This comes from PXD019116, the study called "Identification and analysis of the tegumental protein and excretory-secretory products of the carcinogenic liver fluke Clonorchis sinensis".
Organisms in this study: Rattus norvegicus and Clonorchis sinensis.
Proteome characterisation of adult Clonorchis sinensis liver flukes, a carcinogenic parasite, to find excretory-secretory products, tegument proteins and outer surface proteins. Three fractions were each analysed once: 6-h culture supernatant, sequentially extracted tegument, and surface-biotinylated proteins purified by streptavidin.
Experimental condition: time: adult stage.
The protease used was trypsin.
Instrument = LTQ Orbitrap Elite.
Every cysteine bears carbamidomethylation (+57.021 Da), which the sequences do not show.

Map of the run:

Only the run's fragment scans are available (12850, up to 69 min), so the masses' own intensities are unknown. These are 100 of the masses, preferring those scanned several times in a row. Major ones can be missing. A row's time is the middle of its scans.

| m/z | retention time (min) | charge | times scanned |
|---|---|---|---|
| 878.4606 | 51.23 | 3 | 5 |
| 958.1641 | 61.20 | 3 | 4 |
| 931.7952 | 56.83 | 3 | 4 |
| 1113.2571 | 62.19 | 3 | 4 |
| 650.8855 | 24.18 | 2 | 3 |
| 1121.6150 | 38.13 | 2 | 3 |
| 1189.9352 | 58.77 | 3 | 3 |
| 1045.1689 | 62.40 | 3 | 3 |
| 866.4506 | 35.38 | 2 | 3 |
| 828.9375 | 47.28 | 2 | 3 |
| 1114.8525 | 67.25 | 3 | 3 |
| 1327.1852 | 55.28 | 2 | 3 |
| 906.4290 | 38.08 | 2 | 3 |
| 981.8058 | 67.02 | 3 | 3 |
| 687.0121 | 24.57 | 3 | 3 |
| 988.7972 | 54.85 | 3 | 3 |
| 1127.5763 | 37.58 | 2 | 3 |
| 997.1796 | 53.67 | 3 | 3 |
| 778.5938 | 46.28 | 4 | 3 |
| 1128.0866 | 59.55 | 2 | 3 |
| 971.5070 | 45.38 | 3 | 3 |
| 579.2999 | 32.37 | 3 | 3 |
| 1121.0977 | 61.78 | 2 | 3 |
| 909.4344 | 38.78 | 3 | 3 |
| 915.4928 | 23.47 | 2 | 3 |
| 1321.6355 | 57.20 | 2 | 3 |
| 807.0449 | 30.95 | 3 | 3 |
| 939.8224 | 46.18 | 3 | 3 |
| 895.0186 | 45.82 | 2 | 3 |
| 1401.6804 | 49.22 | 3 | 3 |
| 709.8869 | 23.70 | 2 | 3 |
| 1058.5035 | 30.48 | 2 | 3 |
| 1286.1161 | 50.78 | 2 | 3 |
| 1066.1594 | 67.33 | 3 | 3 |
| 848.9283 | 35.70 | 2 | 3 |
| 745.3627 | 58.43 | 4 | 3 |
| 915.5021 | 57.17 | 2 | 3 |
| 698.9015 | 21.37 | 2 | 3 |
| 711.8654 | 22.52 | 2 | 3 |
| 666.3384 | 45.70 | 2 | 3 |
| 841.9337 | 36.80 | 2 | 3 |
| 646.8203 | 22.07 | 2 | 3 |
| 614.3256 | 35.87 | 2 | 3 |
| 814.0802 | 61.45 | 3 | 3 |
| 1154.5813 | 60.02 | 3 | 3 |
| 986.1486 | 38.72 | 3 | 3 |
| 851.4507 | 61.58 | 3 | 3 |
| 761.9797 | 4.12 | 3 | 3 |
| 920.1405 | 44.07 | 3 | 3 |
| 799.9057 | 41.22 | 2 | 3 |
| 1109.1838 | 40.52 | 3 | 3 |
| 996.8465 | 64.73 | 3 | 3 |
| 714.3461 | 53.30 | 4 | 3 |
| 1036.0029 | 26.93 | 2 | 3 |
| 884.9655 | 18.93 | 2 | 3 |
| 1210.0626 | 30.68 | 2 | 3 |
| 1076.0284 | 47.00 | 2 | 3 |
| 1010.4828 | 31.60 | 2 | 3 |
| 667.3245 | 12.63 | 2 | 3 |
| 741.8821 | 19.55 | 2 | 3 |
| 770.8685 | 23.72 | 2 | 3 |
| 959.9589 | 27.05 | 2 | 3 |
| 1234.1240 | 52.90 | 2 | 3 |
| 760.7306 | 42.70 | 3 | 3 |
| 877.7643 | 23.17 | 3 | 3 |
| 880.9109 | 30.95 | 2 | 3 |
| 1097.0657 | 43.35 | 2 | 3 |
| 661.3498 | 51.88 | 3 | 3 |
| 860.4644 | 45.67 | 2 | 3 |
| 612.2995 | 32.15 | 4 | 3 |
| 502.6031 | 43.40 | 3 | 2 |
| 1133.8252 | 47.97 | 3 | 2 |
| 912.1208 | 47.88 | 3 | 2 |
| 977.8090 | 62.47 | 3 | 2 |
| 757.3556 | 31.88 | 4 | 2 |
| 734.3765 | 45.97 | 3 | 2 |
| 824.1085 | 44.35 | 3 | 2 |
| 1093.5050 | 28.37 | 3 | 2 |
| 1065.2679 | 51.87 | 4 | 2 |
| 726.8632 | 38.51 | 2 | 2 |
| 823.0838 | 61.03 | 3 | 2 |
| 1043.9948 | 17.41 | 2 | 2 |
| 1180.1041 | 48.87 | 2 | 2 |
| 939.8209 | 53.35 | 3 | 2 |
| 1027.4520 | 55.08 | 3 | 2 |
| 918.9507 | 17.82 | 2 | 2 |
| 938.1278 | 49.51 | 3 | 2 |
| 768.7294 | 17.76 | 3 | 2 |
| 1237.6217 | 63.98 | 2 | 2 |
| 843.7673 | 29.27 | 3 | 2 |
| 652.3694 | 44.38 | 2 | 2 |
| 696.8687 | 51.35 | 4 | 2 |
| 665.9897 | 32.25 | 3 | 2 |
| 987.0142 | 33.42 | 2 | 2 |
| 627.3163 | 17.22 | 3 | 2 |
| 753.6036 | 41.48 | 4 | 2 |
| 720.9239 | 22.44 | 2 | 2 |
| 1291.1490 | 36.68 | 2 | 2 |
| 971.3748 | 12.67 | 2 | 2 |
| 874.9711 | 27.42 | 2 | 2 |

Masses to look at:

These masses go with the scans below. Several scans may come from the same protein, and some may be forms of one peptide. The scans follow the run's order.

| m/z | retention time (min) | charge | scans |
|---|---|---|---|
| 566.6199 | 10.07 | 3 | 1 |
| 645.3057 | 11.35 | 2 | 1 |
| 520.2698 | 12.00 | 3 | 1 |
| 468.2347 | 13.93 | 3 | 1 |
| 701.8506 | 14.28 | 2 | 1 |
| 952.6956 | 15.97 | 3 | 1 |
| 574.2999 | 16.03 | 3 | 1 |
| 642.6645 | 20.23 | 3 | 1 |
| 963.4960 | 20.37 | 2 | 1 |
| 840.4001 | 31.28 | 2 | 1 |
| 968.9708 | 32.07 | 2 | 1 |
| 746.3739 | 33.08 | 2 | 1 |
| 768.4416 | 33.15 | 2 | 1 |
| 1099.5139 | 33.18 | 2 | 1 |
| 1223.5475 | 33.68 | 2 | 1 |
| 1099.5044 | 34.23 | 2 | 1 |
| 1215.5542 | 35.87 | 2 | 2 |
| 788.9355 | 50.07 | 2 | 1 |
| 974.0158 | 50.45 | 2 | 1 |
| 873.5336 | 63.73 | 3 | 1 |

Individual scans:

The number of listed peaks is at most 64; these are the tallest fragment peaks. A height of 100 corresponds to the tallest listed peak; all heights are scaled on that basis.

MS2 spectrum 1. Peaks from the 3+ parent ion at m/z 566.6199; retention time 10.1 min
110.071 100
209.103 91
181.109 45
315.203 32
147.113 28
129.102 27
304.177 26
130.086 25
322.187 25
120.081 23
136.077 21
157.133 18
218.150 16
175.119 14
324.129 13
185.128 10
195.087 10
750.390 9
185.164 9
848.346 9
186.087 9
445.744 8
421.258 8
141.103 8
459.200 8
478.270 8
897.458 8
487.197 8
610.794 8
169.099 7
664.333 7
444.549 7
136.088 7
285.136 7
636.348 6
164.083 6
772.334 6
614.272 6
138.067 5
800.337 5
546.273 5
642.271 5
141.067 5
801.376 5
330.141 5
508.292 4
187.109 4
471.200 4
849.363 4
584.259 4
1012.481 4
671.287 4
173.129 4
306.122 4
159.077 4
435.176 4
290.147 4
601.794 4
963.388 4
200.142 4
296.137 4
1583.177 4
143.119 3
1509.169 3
Peptide matches:
  HAIVSAGNFHGEYPAK [confident]
Source protein: Histidine ammonia-lyase (CSKR_110225, A0A419PGJ5)
Peak annotations: 110.071 (immonium H), 120.081 (immonium F), 129.102 (y1-H2O), 130.086 (y1-NH3), 136.077 (immonium Y), 141.067 (int. SA-H2O), 141.103 (int. PA-CO), 147.113 (y1), 157.133 (int. AI-CO), 159.077 (int. SA), 169.099 (int. PA), 181.109 (a2), 185.128 (int. AI), 187.109 (int. VS), 195.087 (int. HG), 209.103 (b2), 218.150 (y2), 285.136 (int. FH), 304.177 (b3-H2O), 306.122 (int. HGE-H2O), 315.203 (y3), 322.187 (b3), 324.129 (int. HGE), 330.141 (int. SAGN), 421.258 (b4), 471.200 (int. FHGE), 478.270 (y4), 487.197 (int. HGEY), 508.292 (b5), 546.273 (b11++), 601.794 (b12-H2O++), 610.794 (b12++), 636.348 (b7), 664.333 (y6), 750.390 (b8), 897.458 (b9)

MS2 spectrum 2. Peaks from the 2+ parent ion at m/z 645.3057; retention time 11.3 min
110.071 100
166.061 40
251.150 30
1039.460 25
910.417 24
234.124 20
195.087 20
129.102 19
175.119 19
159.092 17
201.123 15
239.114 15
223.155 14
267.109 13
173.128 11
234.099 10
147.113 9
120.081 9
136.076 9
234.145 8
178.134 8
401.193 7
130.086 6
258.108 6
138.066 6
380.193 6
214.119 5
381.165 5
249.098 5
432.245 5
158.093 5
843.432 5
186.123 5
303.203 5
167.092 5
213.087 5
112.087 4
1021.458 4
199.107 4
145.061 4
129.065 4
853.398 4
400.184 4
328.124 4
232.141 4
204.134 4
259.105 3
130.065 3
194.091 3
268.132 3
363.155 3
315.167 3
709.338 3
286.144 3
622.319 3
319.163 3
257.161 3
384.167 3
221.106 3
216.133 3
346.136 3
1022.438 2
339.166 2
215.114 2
Peptide matches:
  IHEGGSSGFWGR [confident]
Source protein: Dye-decolorizing peroxidase YfeX (CSKR_106515, A0A419PJB7)
Peak annotations: 110.071 (immonium H), 112.087 (immonium R-NH3), 120.081 (immonium F), 145.061 (int. GS), 158.093 (y1-NH3), 159.092 (immonium W), 175.119 (y1), 215.114 (y2-NH3), 223.155 (a2), 232.141 (y2), 239.114 (int. HE-CO), 249.098 (int. HE-H2O), 251.150 (b2), 267.109 (int. HE), 380.193 (b3), 401.193 (y3-NH3), 709.338 (y6), 853.398 (y8), 910.417 (y9), 1021.458 (y10-H2O), 1022.438 (y10-NH3), 1039.460 (y10)

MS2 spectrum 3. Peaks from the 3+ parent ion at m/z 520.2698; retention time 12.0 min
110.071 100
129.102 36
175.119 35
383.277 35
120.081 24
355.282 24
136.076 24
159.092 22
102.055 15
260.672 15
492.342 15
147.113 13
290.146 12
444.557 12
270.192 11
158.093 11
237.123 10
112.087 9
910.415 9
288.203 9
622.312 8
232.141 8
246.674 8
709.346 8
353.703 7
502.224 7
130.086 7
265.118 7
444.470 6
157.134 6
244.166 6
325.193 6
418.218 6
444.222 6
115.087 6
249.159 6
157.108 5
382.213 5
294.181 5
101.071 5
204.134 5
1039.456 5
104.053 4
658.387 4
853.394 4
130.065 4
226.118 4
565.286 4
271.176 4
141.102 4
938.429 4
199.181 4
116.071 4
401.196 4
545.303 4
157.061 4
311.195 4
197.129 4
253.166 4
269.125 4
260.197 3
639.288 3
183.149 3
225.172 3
Compared with scan 2, this peptide measures about 269.19 Da heavier. The peaks in common include that scan's y1, y2, y6, y8, y9 and y10.
Peptide matches:
  RLIHEGGSSGFWGR [confident]
Source protein: Dye-decolorizing peroxidase YfeX (CSKR_106515, A0A419PJB7)
Peak annotations: 102.055 (immonium E), 110.071 (immonium H), 112.087 (immonium R-NH3), 120.081 (immonium F), 157.108 (y1-H2O), 158.093 (y1-NH3), 159.092 (immonium W), 175.119 (y1), 232.141 (y2), 253.166 (b2-NH3), 260.672 (b4++), 270.192 (b2), 325.193 (b5++), 353.703 (b6++), 355.282 (a3), 382.213 (b7++), 383.277 (b3), 401.196 (y3-NH3), 418.218 (y3), 565.286 (y4), 622.312 (y5), 709.346 (y6), 853.394 (y8), 910.415 (y9), 1039.456 (y10)

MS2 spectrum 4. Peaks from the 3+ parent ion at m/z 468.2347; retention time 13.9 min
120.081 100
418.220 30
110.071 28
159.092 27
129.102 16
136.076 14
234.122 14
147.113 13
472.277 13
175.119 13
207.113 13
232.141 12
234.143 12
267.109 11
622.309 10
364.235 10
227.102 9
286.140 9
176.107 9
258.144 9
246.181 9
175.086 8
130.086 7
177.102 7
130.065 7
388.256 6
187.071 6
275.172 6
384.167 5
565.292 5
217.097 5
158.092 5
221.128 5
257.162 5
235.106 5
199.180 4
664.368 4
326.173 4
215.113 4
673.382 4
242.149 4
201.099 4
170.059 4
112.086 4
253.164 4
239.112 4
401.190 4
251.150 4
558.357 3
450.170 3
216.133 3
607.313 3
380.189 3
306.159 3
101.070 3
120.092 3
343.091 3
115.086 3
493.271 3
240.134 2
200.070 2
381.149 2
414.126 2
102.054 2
Compared with scan 2, the neutral mass is about 113.09 Da heavier. Recurring here: that scan's y1 and y2. Shifted by that mass: that scan's b2 to 364.235 (b3 here), b3 to 493.271 (b4 here).
Peptide matches:
  LIHEGGSSGFWGR [confident]
Source protein: Dye-decolorizing peroxidase YfeX (CSKR_106515, A0A419PJB7)
Peak annotations: 102.054 (immonium E), 110.071 (immonium H), 112.086 (immonium R-NH3), 120.081 (immonium F), 158.092 (y1-NH3), 159.092 (immonium W), 175.119 (y1), 187.071 (int. EG), 199.180 (a2), 201.099 (y3-NH3++), 215.113 (y2-NH3), 232.141 (y2), 239.112 (int. HE-CO), 251.150 (int. IH), 267.109 (int. HE), 364.235 (b3), 381.149 (int. HEGG), 401.190 (y3-NH3), 418.220 (y3), 493.271 (b4), 565.292 (y4), 607.313 (b6), 622.309 (y5)

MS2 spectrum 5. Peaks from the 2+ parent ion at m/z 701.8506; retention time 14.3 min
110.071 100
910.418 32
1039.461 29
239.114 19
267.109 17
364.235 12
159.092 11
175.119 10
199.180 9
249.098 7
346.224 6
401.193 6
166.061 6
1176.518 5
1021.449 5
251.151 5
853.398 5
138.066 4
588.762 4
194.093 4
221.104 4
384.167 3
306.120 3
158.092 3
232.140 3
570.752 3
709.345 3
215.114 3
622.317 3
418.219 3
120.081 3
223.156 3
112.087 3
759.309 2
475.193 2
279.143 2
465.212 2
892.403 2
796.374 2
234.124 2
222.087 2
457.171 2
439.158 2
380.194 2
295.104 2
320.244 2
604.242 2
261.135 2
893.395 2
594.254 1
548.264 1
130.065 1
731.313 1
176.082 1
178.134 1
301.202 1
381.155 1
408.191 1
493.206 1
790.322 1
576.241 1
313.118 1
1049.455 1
The same neutral mass as scan 4, at another charge and at about the same time. Shared peaks include that scan's b3, y1, y2, y3 and y5.
Peptide matches:
  LIHEGGSSGFWGR [confident]
Source protein: Dye-decolorizing peroxidase YfeX (CSKR_106515, A0A419PJB7)
Peak annotations: 110.071 (immonium H), 112.087 (immonium R-NH3), 120.081 (immonium F), 158.092 (y1-NH3), 159.092 (immonium W), 175.119 (y1), 199.180 (a2), 215.114 (y2-NH3), 223.156 (int. IH-CO), 232.140 (y2), 239.114 (int. HE-CO), 249.098 (int. HE-H2O), 251.151 (int. IH), 267.109 (int. HE), 346.224 (b3-H2O), 364.235 (b3), 380.194 (int. IHE), 381.155 (int. HEGG), 401.193 (y3-NH3), 418.219 (y3), 548.264 (y4-NH3), 588.762 (y11++), 622.317 (y5), 709.345 (y6), 796.374 (y7), 853.398 (y8), 892.403 (y9-H2O), 893.395 (y9-NH3), 910.418 (y9), 1021.449 (y10-H2O), 1039.461 (y10), 1176.518 (y11)

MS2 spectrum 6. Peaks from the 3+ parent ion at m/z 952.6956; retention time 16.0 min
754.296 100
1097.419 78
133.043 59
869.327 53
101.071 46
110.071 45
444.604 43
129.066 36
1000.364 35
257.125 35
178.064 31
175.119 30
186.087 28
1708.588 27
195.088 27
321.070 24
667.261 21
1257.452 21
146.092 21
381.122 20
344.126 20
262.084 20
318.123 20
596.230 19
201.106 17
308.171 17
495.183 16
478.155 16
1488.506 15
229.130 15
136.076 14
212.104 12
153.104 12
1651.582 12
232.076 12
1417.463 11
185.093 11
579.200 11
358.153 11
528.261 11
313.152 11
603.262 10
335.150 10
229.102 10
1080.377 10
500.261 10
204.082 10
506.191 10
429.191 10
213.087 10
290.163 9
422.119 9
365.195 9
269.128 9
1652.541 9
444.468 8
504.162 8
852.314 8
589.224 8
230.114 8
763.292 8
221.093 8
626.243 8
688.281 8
Peptide matches:
  MYCDICGVFDNHNTEDCTNNETF [tentative]
Source protein: CAP-gly domain-containing linker protein 1 (CLF_100286, G7Y341), if the peptide is right
Peak annotations: 110.071 (immonium H), 133.043 (immonium C(cam)), 136.076 (immonium Y), 1000.364 (y8)

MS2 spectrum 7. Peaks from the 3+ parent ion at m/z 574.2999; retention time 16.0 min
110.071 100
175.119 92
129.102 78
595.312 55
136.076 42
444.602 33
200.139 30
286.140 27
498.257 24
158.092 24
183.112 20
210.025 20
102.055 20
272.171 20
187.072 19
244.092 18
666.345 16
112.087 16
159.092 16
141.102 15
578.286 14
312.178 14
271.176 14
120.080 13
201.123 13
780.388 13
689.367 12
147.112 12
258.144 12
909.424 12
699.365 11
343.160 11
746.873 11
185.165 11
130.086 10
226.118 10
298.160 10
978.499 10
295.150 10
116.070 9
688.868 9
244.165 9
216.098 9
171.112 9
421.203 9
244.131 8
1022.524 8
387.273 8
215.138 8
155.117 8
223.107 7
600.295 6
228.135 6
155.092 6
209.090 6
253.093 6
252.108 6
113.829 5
Peptide matches:
  IDKNEVLENAPWHR [confident]
Source protein: SH3 domain-containing protein (CSKR_110978, A0A8T1ME83)
Peak annotations: 102.055 (immonium E), 110.071 (immonium H), 112.087 (immonium R-NH3), 158.092 (y1-NH3), 159.092 (immonium W), 175.119 (y1), 201.123 (a2), 216.098 (int. NE-CO), 244.092 (int. NE), 244.131 (int. DK), 295.150 (y2-NH3), 298.160 (y4++), 312.178 (y2), 343.160 (int. NEV), 498.257 (y3), 578.286 (y4-NH3), 595.312 (y4), 600.295 (b5), 666.345 (y5), 699.365 (b6), 746.873 (y12++), 780.388 (y6), 909.424 (y7), 1022.524 (y8)

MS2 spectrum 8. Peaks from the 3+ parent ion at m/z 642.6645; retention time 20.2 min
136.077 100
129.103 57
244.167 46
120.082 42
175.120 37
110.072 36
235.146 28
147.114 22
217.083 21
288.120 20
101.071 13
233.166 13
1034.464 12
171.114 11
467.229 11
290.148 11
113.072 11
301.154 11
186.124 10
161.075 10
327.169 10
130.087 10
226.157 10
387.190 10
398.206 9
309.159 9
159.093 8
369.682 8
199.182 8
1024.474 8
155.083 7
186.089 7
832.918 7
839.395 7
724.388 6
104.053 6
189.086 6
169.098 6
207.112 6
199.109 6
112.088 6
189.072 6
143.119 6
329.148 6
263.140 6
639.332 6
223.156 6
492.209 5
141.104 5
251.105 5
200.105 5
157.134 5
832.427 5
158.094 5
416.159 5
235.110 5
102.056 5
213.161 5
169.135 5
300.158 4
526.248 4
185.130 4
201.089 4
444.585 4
Peptide matches:
  VYSEAVLLPTDRDYER [fairly confident]
Source protein: SH3 domain-containing protein (CSKR_110978, A0A8T1ME83)
Peak annotations: 102.056 (immonium E), 112.088 (immonium R-NH3), 136.077 (immonium Y), 158.094 (y1-NH3), 175.120 (y1), 235.146 (a2), 263.140 (b2), 288.120 (int. SEA), 300.158 (int. EAV), 369.682 (y5++), 387.190 (int. SEAV), 467.229 (y3), 526.248 (y8++), 639.332 (y10++), 724.388 (y12++), 832.427 (y14++), 1034.464 (y8-NH3)

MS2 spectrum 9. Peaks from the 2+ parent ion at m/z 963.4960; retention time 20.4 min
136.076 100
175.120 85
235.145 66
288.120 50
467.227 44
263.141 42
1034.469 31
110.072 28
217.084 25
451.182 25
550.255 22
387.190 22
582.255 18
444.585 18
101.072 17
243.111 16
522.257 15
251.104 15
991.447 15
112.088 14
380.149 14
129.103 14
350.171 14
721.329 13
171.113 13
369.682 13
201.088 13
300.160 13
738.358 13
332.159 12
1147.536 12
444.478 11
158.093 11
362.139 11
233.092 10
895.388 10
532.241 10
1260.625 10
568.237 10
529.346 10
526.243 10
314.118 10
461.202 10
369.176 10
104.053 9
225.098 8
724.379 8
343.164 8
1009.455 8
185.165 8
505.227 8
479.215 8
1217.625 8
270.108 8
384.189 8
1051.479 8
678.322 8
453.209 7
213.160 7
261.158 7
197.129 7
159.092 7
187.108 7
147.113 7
The same neutral mass as scan 8, at another charge and at about the same time. Recurring here: that scan's b2, y1, y3, y8++ and y12++.
Peptide matches:
  VYSEAVLLPTDRDYER [confident]
Source protein: SH3 domain-containing protein (CSKR_110978, A0A8T1ME83)
Peak annotations: 112.088 (immonium R-NH3), 136.076 (immonium Y), 158.093 (y1-NH3), 171.113 (int. AV), 175.120 (y1), 185.165 (int. VL-CO), 201.088 (int. EA), 213.160 (int. VL), 217.084 (int. SE), 233.092 (int. YS-H2O), 235.145 (a2), 251.104 (int. YS), 263.141 (b2), 270.108 (int. SEA-H2O), 288.120 (int. SEA), 332.159 (b3-H2O), 350.171 (b3), 362.139 (int. YSE-H2O), 380.149 (int. YSE), 387.190 (int. SEAV), 451.182 (int. YSEA), 461.202 (b4-H2O), 467.227 (y3), 479.215 (b4), 522.257 (a5), 526.243 (y8++), 532.241 (b5-H2O), 550.255 (b5), 582.255 (y4), 721.329 (y5-NH3), 724.379 (y12++), 738.358 (y5), 1034.469 (y8-NH3), 1051.479 (y8), 1147.536 (y9-NH3), 1260.625 (y10-NH3)

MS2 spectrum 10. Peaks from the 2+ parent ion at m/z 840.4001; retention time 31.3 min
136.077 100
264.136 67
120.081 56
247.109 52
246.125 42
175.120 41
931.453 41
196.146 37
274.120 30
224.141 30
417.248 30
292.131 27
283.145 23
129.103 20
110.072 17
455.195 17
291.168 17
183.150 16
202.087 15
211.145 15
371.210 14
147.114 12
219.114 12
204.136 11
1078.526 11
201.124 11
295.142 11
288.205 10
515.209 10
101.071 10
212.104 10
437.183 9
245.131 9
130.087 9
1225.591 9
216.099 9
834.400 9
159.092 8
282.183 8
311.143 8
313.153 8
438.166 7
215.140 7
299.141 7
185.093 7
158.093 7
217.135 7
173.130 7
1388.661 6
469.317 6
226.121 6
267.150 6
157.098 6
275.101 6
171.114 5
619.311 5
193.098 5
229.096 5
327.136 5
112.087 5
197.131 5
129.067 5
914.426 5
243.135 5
Peptide matches:
  QYYFFPSQSDLER [confident]
Source protein: Dye-decolorizing peroxidase YfeX (CSKR_106515, A0A419PJB7)
Peak annotations: 101.071 (a1), 112.087 (immonium R-NH3), 120.081 (immonium F), 136.077 (immonium Y), 157.098 (int. PS-CO), 158.093 (y1-NH3), 175.120 (y1), 185.093 (int. PS), 215.140 (int. LE-CO), 216.099 (int. SQ), 217.135 (int. FP-CO), 243.135 (int. LE), 245.131 (int. FP), 264.136 (a2), 274.120 (b2-H2O), 275.101 (b2-NH3), 283.145 (int. YF-CO), 292.131 (b2), 295.142 (int. PSQ-H2O), 299.141 (int. YY-CO), 311.143 (int. YF), 313.153 (int. PSQ), 327.136 (int. YY), 417.248 (y3), 437.183 (b3-H2O), 438.166 (b3-NH3), 455.195 (b3), 515.209 (int. PSQSD), 619.311 (y5), 834.400 (y7), 914.426 (y8-NH3), 931.453 (y8), 1078.526 (y9), 1225.591 (y10), 1388.661 (y11)

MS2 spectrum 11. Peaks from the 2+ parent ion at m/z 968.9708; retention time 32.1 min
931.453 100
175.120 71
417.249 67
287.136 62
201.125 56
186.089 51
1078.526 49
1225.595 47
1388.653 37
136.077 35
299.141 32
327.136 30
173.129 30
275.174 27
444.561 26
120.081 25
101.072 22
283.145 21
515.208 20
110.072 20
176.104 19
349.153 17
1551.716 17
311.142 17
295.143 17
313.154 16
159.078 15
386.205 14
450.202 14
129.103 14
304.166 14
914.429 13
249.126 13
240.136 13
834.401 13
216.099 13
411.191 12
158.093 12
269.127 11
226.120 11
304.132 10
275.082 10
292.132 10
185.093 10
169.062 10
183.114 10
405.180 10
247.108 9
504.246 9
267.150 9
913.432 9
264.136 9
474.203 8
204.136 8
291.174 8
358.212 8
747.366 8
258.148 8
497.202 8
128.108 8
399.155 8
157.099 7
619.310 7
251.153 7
Against scan 10, the neutral mass is about 257.14 Da heavier. The peaks in common include that scan's y1, y3, y5, y7, y8, y9, y10 and y11.
Peptide matches:
  VTGQYYFFPSQSDLER [confident]
Source protein: Dye-decolorizing peroxidase YfeX (CSKR_106515, A0A419PJB7)
Peak annotations: 101.072 (immonium Q), 120.081 (immonium F), 136.077 (immonium Y), 157.099 (int. PS-CO), 158.093 (y1-NH3), 159.078 (int. TG), 173.129 (a2), 175.120 (y1), 183.114 (b2-H2O), 185.093 (int. PS), 186.089 (int. GQ), 201.125 (b2), 216.099 (int. SQ), 240.136 (b3-H2O), 258.148 (b3), 264.136 (int. QY-CO), 283.145 (int. YF-CO), 287.136 (y2-NH3), 292.132 (int. QY), 295.143 (int. PSQ-H2O), 299.141 (int. YY-CO), 304.166 (y2), 311.142 (int. YF), 313.154 (int. PSQ), 327.136 (int. YY), 349.153 (int. GQY), 358.212 (a4), 386.205 (b4), 417.249 (y3), 450.202 (int. TGQY), 474.203 (int. YYF), 619.310 (y5), 747.366 (y6), 834.401 (y7), 913.432 (y8-H2O), 914.429 (y8-NH3), 931.453 (y8), 1078.526 (y9), 1225.595 (y10), 1388.653 (y11), 1551.716 (y12)

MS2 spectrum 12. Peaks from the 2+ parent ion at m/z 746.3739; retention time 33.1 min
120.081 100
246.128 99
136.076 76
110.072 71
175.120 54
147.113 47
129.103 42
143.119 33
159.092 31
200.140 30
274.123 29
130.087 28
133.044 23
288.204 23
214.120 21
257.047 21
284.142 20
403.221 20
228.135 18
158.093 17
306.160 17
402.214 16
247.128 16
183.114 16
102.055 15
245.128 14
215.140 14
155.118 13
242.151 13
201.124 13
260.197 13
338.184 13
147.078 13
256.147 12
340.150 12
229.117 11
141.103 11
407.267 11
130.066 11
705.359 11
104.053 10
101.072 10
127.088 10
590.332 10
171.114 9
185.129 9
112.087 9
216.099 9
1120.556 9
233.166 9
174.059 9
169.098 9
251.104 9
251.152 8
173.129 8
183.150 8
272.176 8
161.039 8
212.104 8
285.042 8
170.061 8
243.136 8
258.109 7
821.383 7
Peptide matches:
  CIVWLDDISQSR [fairly confident]
Source protein: SH3 domain-containing protein (CSKR_110978, A0A8T1ME83)
Peak annotations: 101.072 (immonium Q), 112.087 (immonium R-NH3), 133.044 (a1), 158.093 (y1-NH3), 159.092 (immonium W), 175.120 (y1), 245.128 (y2-NH3), 246.128 (a2), 274.123 (b2), 590.332 (y5), 705.359 (y6)

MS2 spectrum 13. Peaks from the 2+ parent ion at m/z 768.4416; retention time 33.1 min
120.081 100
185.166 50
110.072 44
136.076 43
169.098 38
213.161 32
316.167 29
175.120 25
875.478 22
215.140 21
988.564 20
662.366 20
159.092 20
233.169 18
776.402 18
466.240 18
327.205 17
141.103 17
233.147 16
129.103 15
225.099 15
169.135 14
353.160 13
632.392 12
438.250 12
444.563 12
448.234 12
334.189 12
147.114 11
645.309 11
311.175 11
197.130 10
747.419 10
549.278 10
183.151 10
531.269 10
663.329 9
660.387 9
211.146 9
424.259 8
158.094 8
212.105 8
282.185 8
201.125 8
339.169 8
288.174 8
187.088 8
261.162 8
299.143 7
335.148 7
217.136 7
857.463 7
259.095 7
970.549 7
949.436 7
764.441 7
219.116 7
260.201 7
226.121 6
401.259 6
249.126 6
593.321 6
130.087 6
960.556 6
Peptide matches:
  LVNPVHSQLPAFLT [confident]
Source protein: Histidine ammonia-lyase (CSKR_110225, A0A419PGJ5)
Peak annotations: 110.072 (immonium H), 120.081 (immonium F), 185.166 (a2), 213.161 (b2), 215.140 (y2-H2O), 233.147 (y2), 282.185 (int. LPA), 311.175 (int. VNP), 316.167 (int. PAF), 327.205 (b3), 334.189 (int. PVH), 335.148 (int. HSQ-H2O), 353.160 (int. HSQ), 424.259 (b4), 438.250 (b8++), 448.234 (int. NPVH), 549.278 (int. PVHSQ), 632.392 (a6), 660.387 (b6), 662.366 (y12++), 747.419 (b7), 857.463 (b8-H2O), 875.478 (b8), 970.549 (b9-H2O), 988.564 (b9)

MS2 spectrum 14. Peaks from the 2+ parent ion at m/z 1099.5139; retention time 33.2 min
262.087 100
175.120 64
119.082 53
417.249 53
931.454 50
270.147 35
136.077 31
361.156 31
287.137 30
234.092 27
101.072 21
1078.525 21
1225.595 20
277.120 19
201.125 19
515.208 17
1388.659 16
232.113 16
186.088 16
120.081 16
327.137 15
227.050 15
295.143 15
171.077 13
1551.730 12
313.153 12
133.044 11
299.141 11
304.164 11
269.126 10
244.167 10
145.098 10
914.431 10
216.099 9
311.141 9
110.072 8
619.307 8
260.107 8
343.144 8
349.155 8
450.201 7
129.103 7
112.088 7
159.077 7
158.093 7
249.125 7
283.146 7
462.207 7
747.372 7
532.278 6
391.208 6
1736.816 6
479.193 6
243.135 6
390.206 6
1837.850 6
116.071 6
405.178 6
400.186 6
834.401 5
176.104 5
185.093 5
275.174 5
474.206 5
Against scan 11, this peptide measures about 261.09 Da heavier. Recurring here: scan 11's y5, y6, y7, y8, y9, y10, y11 and y12. Shifted by that mass: scan 11's b2 to 462.207 (b4 here).
Peptide matches:
  TCVTGQYYFFPSQSDLER [confident]
Source protein: Dye-decolorizing peroxidase YfeX (CSKR_106515, A0A419PJB7)
Peak annotations: 101.072 (immonium Q), 112.088 (immonium R-NH3), 120.081 (immonium F), 133.044 (immonium C(cam)), 136.077 (immonium Y), 158.093 (y1-NH3), 159.077 (int. TG), 175.120 (y1), 185.093 (int. PS), 186.088 (int. GQ), 201.125 (int. VT), 216.099 (int. SQ), 232.113 (int. CV-CO), 234.092 (a2), 243.135 (int. LE), 260.107 (int. CV), 262.087 (b2), 283.146 (int. YF-CO), 287.137 (y2-NH3), 295.143 (int. PSQ-H2O), 299.141 (int. YY-CO), 304.164 (y2), 311.141 (int. YF), 313.153 (int. PSQ), 327.137 (int. YY), 343.144 (b3-H2O), 349.155 (int. GQY), 361.156 (b3), 400.186 (int. PSQS), 417.249 (y3), 450.201 (int. TGQY), 462.207 (b4), 474.206 (int. YYF), 532.278 (y4), 619.307 (y5), 747.372 (y6), 834.401 (y7), 914.431 (y8-NH3), 931.454 (y8), 1078.525 (y9), 1225.595 (y10), 1388.659 (y11), 1551.730 (y12), 1736.816 (y14), 1837.850 (y15)

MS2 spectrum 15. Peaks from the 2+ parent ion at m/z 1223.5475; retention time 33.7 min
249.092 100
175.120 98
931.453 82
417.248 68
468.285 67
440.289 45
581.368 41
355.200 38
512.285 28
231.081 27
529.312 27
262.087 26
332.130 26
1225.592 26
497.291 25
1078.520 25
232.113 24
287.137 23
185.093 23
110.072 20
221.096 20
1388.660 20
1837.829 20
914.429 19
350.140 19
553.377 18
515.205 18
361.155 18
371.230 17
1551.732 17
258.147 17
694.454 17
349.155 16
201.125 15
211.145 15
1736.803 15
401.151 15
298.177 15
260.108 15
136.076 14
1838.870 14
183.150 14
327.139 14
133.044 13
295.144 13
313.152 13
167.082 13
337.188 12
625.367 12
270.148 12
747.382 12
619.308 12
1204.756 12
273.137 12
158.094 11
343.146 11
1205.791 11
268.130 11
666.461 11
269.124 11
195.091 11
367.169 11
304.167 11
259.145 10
Compared with scan 14, the neutral mass is about 248.07 Da heavier. Recurring here: scan 14's y3, y5, y8, y9, y10, y11, y12 and y14.
Peptide matches:
  M[Oxidation]TTCVTGQYYFFPSQSDLER [confident]
Source protein: Dye-decolorizing peroxidase YfeX (CSKR_106515, A0A419PJB7)
Peak annotations: 133.044 (immonium C(cam)), 136.076 (immonium Y), 158.094 (y1-NH3), 175.120 (y1), 185.093 (b2-CH4SO), 201.125 (int. VT), 221.096 (a2), 231.081 (b2-H2O), 232.113 (int. CV-CO), 249.092 (b2), 258.147 (int. VTG), 260.108 (int. CV), 262.087 (int. TC), 287.137 (y2-NH3), 295.144 (int. FF), 313.152 (int. PSQ), 332.130 (b3-H2O), 343.146 (int. TCV-H2O), 349.155 (int. GQY), 350.140 (b3), 361.155 (int. TCV), 417.248 (y3), 619.308 (y5), 914.429 (y8-NH3), 931.453 (y8), 1078.520 (y9), 1225.592 (y10), 1388.660 (y11), 1551.732 (y12), 1736.803 (y14)

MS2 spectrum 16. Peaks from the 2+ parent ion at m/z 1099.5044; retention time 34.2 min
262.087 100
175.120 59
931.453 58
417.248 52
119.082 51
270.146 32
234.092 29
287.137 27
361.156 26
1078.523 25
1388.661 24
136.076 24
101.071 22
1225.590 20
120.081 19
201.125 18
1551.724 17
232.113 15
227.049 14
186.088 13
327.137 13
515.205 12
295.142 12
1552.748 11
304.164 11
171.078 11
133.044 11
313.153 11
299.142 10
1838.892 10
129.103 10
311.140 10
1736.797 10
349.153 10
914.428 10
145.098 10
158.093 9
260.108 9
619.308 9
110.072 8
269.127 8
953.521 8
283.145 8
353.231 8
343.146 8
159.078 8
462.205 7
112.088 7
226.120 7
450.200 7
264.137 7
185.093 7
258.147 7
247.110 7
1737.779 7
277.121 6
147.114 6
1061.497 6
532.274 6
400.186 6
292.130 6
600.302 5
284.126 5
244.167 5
Same precursor as scan 14. Shared peaks include that scan's y4, y5, y8, y9, y10, y11, y12 and y14.
Peptide matches:
  TCVTGQYYFFPSQSDLER [confident]
Source protein: Dye-decolorizing peroxidase YfeX (CSKR_106515, A0A419PJB7)
Peak annotations: 101.071 (immonium Q), 112.088 (immonium R-NH3), 120.081 (immonium F), 133.044 (immonium C(cam)), 136.076 (immonium Y), 158.093 (y1-NH3), 159.078 (int. TG), 175.120 (y1), 185.093 (int. PS), 186.088 (int. GQ), 201.125 (int. VT), 232.113 (int. CV-CO), 234.092 (a2), 258.147 (int. VTG), 260.108 (int. CV), 262.087 (b2), 264.137 (int. QY-CO), 283.145 (int. YF-CO), 287.137 (y2-NH3), 292.130 (int. QY), 295.142 (int. PSQ-H2O), 299.142 (int. YY-CO), 304.164 (y2), 311.140 (int. YF), 313.153 (int. PSQ), 327.137 (int. YY), 343.146 (b3-H2O), 349.153 (int. GQY), 361.156 (b3), 400.186 (int. PSQS), 417.248 (y3), 450.200 (int. TGQY), 462.205 (b4), 532.274 (y4), 619.308 (y5), 914.428 (y8-NH3), 931.453 (y8), 1061.497 (y9-NH3), 1078.523 (y9), 1225.590 (y10), 1388.661 (y11), 1551.724 (y12), 1736.797 (y14)

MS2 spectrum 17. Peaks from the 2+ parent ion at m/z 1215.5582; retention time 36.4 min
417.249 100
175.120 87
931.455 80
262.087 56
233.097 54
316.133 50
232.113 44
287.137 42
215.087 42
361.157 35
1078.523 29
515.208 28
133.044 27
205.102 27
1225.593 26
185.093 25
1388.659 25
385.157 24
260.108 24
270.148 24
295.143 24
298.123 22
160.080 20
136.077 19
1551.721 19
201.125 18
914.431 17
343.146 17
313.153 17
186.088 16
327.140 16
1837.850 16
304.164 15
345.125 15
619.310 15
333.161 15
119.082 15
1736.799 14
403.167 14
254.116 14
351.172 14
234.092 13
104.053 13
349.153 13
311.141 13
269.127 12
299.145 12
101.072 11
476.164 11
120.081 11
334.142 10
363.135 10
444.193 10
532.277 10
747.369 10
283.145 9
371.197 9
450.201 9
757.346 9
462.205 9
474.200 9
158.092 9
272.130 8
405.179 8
Relative to scan 15, the neutral mass is about 15.98 Da lighter. Recurring here: scan 15's y3, y5, y8, y9, y10, y11, y12 and y14.
Peptide matches:
  MTTCVTGQYYFFPSQSDLER [confident]
Source protein: Dye-decolorizing peroxidase YfeX (CSKR_106515, A0A419PJB7)
Peak annotations: 101.072 (immonium Q), 104.053 (immonium M), 120.081 (immonium F), 133.044 (immonium C(cam)), 136.077 (immonium Y), 158.092 (y1-NH3), 175.120 (y1), 185.093 (int. PS), 186.088 (int. GQ), 201.125 (int. VT), 205.102 (a2), 215.087 (b2-H2O), 232.113 (int. CV-CO), 233.097 (b2), 234.092 (int. TC-CO), 260.108 (int. CV), 262.087 (int. TC), 283.145 (int. YF-CO), 287.137 (y2-NH3), 295.143 (int. PSQ-H2O), 304.164 (y2), 311.141 (int. YF), 313.153 (int. PSQ), 316.133 (b3-H2O), 334.142 (b3), 343.146 (int. TCV-H2O), 345.125 (int. TTC-H2O), 349.153 (int. GQY), 361.157 (int. TCV), 363.135 (int. TTC), 417.249 (y3), 450.201 (int. TGQY), 462.205 (int. TTCV), 476.164 (b4-H2O), 532.277 (y4), 619.310 (y5), 747.369 (y6), 914.431 (y8-NH3), 931.455 (y8), 1078.523 (y9), 1225.593 (y10), 1388.659 (y11), 1551.721 (y12), 1736.799 (y14), 1837.850 (y15)

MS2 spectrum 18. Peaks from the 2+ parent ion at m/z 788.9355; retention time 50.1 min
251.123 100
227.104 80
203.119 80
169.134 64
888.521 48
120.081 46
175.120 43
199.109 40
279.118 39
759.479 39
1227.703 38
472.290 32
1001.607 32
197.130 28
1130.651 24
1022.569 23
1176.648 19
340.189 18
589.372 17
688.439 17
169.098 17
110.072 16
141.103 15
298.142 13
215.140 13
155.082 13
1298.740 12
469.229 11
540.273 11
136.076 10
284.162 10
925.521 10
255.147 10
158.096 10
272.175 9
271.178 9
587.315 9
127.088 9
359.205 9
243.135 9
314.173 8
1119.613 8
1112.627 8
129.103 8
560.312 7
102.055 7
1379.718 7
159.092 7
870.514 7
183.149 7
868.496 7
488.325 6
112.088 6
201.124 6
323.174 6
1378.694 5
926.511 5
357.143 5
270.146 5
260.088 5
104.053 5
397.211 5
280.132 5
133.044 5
Peptide matches:
  FMAPEIEAVTSLLR [confident]
Source protein: Histidine ammonia-lyase (CSKR_110225, A0A419PGJ5)
Peak annotations: 102.055 (immonium E), 104.053 (immonium M), 112.088 (immonium R-NH3), 120.081 (immonium F), 141.103 (int. AP-CO), 158.096 (y1-NH3), 169.098 (int. AP), 175.120 (y1), 199.109 (int. PE-CO), 201.124 (int. VT), 215.140 (int. EI-CO), 227.104 (int. PE), 243.135 (int. EI), 251.123 (a2), 271.178 (y2-NH3), 279.118 (b2), 280.132 (int. APE-H2O), 298.142 (int. APE), 314.173 (int. IEA), 340.189 (int. PEI), 469.229 (int. PEIE), 488.325 (y4), 540.273 (int. PEIEA), 589.372 (y5), 688.439 (y6), 759.479 (y7), 870.514 (y8-H2O), 888.521 (y8), 1001.607 (y9), 1130.651 (y10), 1227.703 (y11), 1298.740 (y12)

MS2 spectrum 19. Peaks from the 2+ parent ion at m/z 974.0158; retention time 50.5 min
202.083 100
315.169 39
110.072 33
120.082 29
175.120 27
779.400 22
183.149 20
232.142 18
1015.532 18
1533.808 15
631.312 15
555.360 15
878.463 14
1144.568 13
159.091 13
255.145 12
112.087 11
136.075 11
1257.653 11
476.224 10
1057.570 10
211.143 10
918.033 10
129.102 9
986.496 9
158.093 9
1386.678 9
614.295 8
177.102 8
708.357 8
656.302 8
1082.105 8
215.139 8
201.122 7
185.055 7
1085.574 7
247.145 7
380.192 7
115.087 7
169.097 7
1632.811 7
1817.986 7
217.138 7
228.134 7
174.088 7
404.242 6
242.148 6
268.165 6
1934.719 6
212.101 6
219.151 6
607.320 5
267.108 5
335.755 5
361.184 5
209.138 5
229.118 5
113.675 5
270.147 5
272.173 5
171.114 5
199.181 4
Peptide matches:
  SNLVFELEHVATFVEGR [confident]
Source protein: SH3 domain-containing protein (CSKR_110978, A0A8T1ME83)
Peak annotations: 110.072 (immonium H), 112.087 (immonium R-NH3), 120.082 (immonium F), 158.093 (y1-NH3), 171.114 (int. VA), 174.088 (a2), 175.120 (y1), 185.055 (b2-NH3), 201.122 (int. VE-CO), 202.083 (b2), 228.134 (int. NL), 229.118 (int. VE), 232.142 (y2), 247.145 (int. VF), 267.108 (int. EH), 315.169 (b3), 361.184 (y3), 380.192 (int. LEH), 607.320 (y5), 708.357 (y6), 779.400 (y7), 878.463 (y8), 1015.532 (y9), 1144.568 (y10), 1257.653 (y11), 1386.678 (y12), 1632.811 (y14)

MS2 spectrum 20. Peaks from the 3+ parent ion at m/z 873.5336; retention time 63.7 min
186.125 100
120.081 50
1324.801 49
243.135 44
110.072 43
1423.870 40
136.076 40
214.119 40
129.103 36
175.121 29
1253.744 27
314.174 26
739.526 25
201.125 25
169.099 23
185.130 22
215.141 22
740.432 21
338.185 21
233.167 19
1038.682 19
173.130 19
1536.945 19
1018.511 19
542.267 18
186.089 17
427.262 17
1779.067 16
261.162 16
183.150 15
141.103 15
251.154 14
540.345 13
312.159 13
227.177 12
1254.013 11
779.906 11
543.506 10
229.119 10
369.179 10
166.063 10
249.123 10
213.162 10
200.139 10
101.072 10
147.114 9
Peptide matches:
  NVETVLAIELLVASQALDLLRPLK [fairly confident]
Source protein: Histidine ammonia-lyase (CSKR_110225, A0A419PGJ5)
Peak annotations: 101.072 (immonium Q), 129.103 (y1-H2O), 147.114 (y1), 186.125 (a2), 214.119 (b2), 314.174 (int. AIE), 739.526 (y6), 1038.682 (y9), 1253.744 (y11), 1324.801 (y12), 1423.870 (y13), 1536.945 (y14), 1779.067 (y16)

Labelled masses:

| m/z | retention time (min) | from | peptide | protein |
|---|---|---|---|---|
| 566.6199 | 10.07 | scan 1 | HAIVSAGNFHGEYPAK | Histidine ammonia-lyase (A0A419PGJ5) |
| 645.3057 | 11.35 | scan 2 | IHEGGSSGFWGR | Dye-decolorizing peroxidase YfeX (A0A419PJB7) |
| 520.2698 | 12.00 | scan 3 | RLIHEGGSSGFWGR | Dye-decolorizing peroxidase YfeX (A0A419PJB7) |
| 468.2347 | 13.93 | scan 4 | LIHEGGSSGFWGR | Dye-decolorizing peroxidase YfeX (A0A419PJB7) |
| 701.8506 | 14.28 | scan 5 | LIHEGGSSGFWGR | Dye-decolorizing peroxidase YfeX (A0A419PJB7) |
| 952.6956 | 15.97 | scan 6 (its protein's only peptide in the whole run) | MYCDICGVFDNHNTEDCTNNETF (uncertain) | CAP-gly domain-containing linker protein 1 (G7Y341), if the peptide is right (rests on one peptide) |
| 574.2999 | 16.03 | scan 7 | IDKNEVLENAPWHR | SH3 domain-containing protein (A0A8T1ME83) |
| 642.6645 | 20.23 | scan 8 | VYSEAVLLPTDRDYER | SH3 domain-containing protein (A0A8T1ME83) |
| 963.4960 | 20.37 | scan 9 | VYSEAVLLPTDRDYER | SH3 domain-containing protein (A0A8T1ME83) |
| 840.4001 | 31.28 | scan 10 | QYYFFPSQSDLER | Dye-decolorizing peroxidase YfeX (A0A419PJB7) |
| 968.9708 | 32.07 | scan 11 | VTGQYYFFPSQSDLER | Dye-decolorizing peroxidase YfeX (A0A419PJB7) |
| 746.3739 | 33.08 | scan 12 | CIVWLDDISQSR | SH3 domain-containing protein (A0A8T1ME83) |
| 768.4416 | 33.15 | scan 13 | LVNPVHSQLPAFLT | Histidine ammonia-lyase (A0A419PGJ5) |
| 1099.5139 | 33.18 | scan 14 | TCVTGQYYFFPSQSDLER | Dye-decolorizing peroxidase YfeX (A0A419PJB7) |
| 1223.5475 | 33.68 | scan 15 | M[Oxidation]TTCVTGQYYFFPSQSDLER | Dye-decolorizing peroxidase YfeX (A0A419PJB7) |
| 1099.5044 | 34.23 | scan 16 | TCVTGQYYFFPSQSDLER | Dye-decolorizing peroxidase YfeX (A0A419PJB7) |
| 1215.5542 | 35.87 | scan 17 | MTTCVTGQYYFFPSQSDLER | Dye-decolorizing peroxidase YfeX (A0A419PJB7) |
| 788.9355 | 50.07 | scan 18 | FMAPEIEAVTSLLR | Histidine ammonia-lyase (A0A419PGJ5) |
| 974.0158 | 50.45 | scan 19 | SNLVFELEHVATFVEGR | SH3 domain-containing protein (A0A8T1ME83) |
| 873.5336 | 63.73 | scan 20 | NVETVLAIELLVASQALDLLRPLK | Histidine ammonia-lyase (A0A419PGJ5) |

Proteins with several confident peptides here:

- Scans 1, 13, 18 and 20: 4 peptides of Histidine ammonia-lyase (CSKR_110225, A0A419PGJ5). These scans cover residues 456-471, 494-507, 568-591 and 615-628 of its 705 residues.
- Scans 2, 3, 4, 5, 10, 11, 14, 15, 16 and 17: 7 peptides of Dye-decolorizing peroxidase YfeX (CSKR_106515, A0A419PJB7). These scans cover residues 471-503 of its 504 residues.
- Scans 7, 8, 9, 12 and 19: 4 peptides of SH3 domain-containing protein (CSKR_110978, A0A8T1ME83). These scans cover residues 9-25, 64-93 and 265-276 of its 634 residues.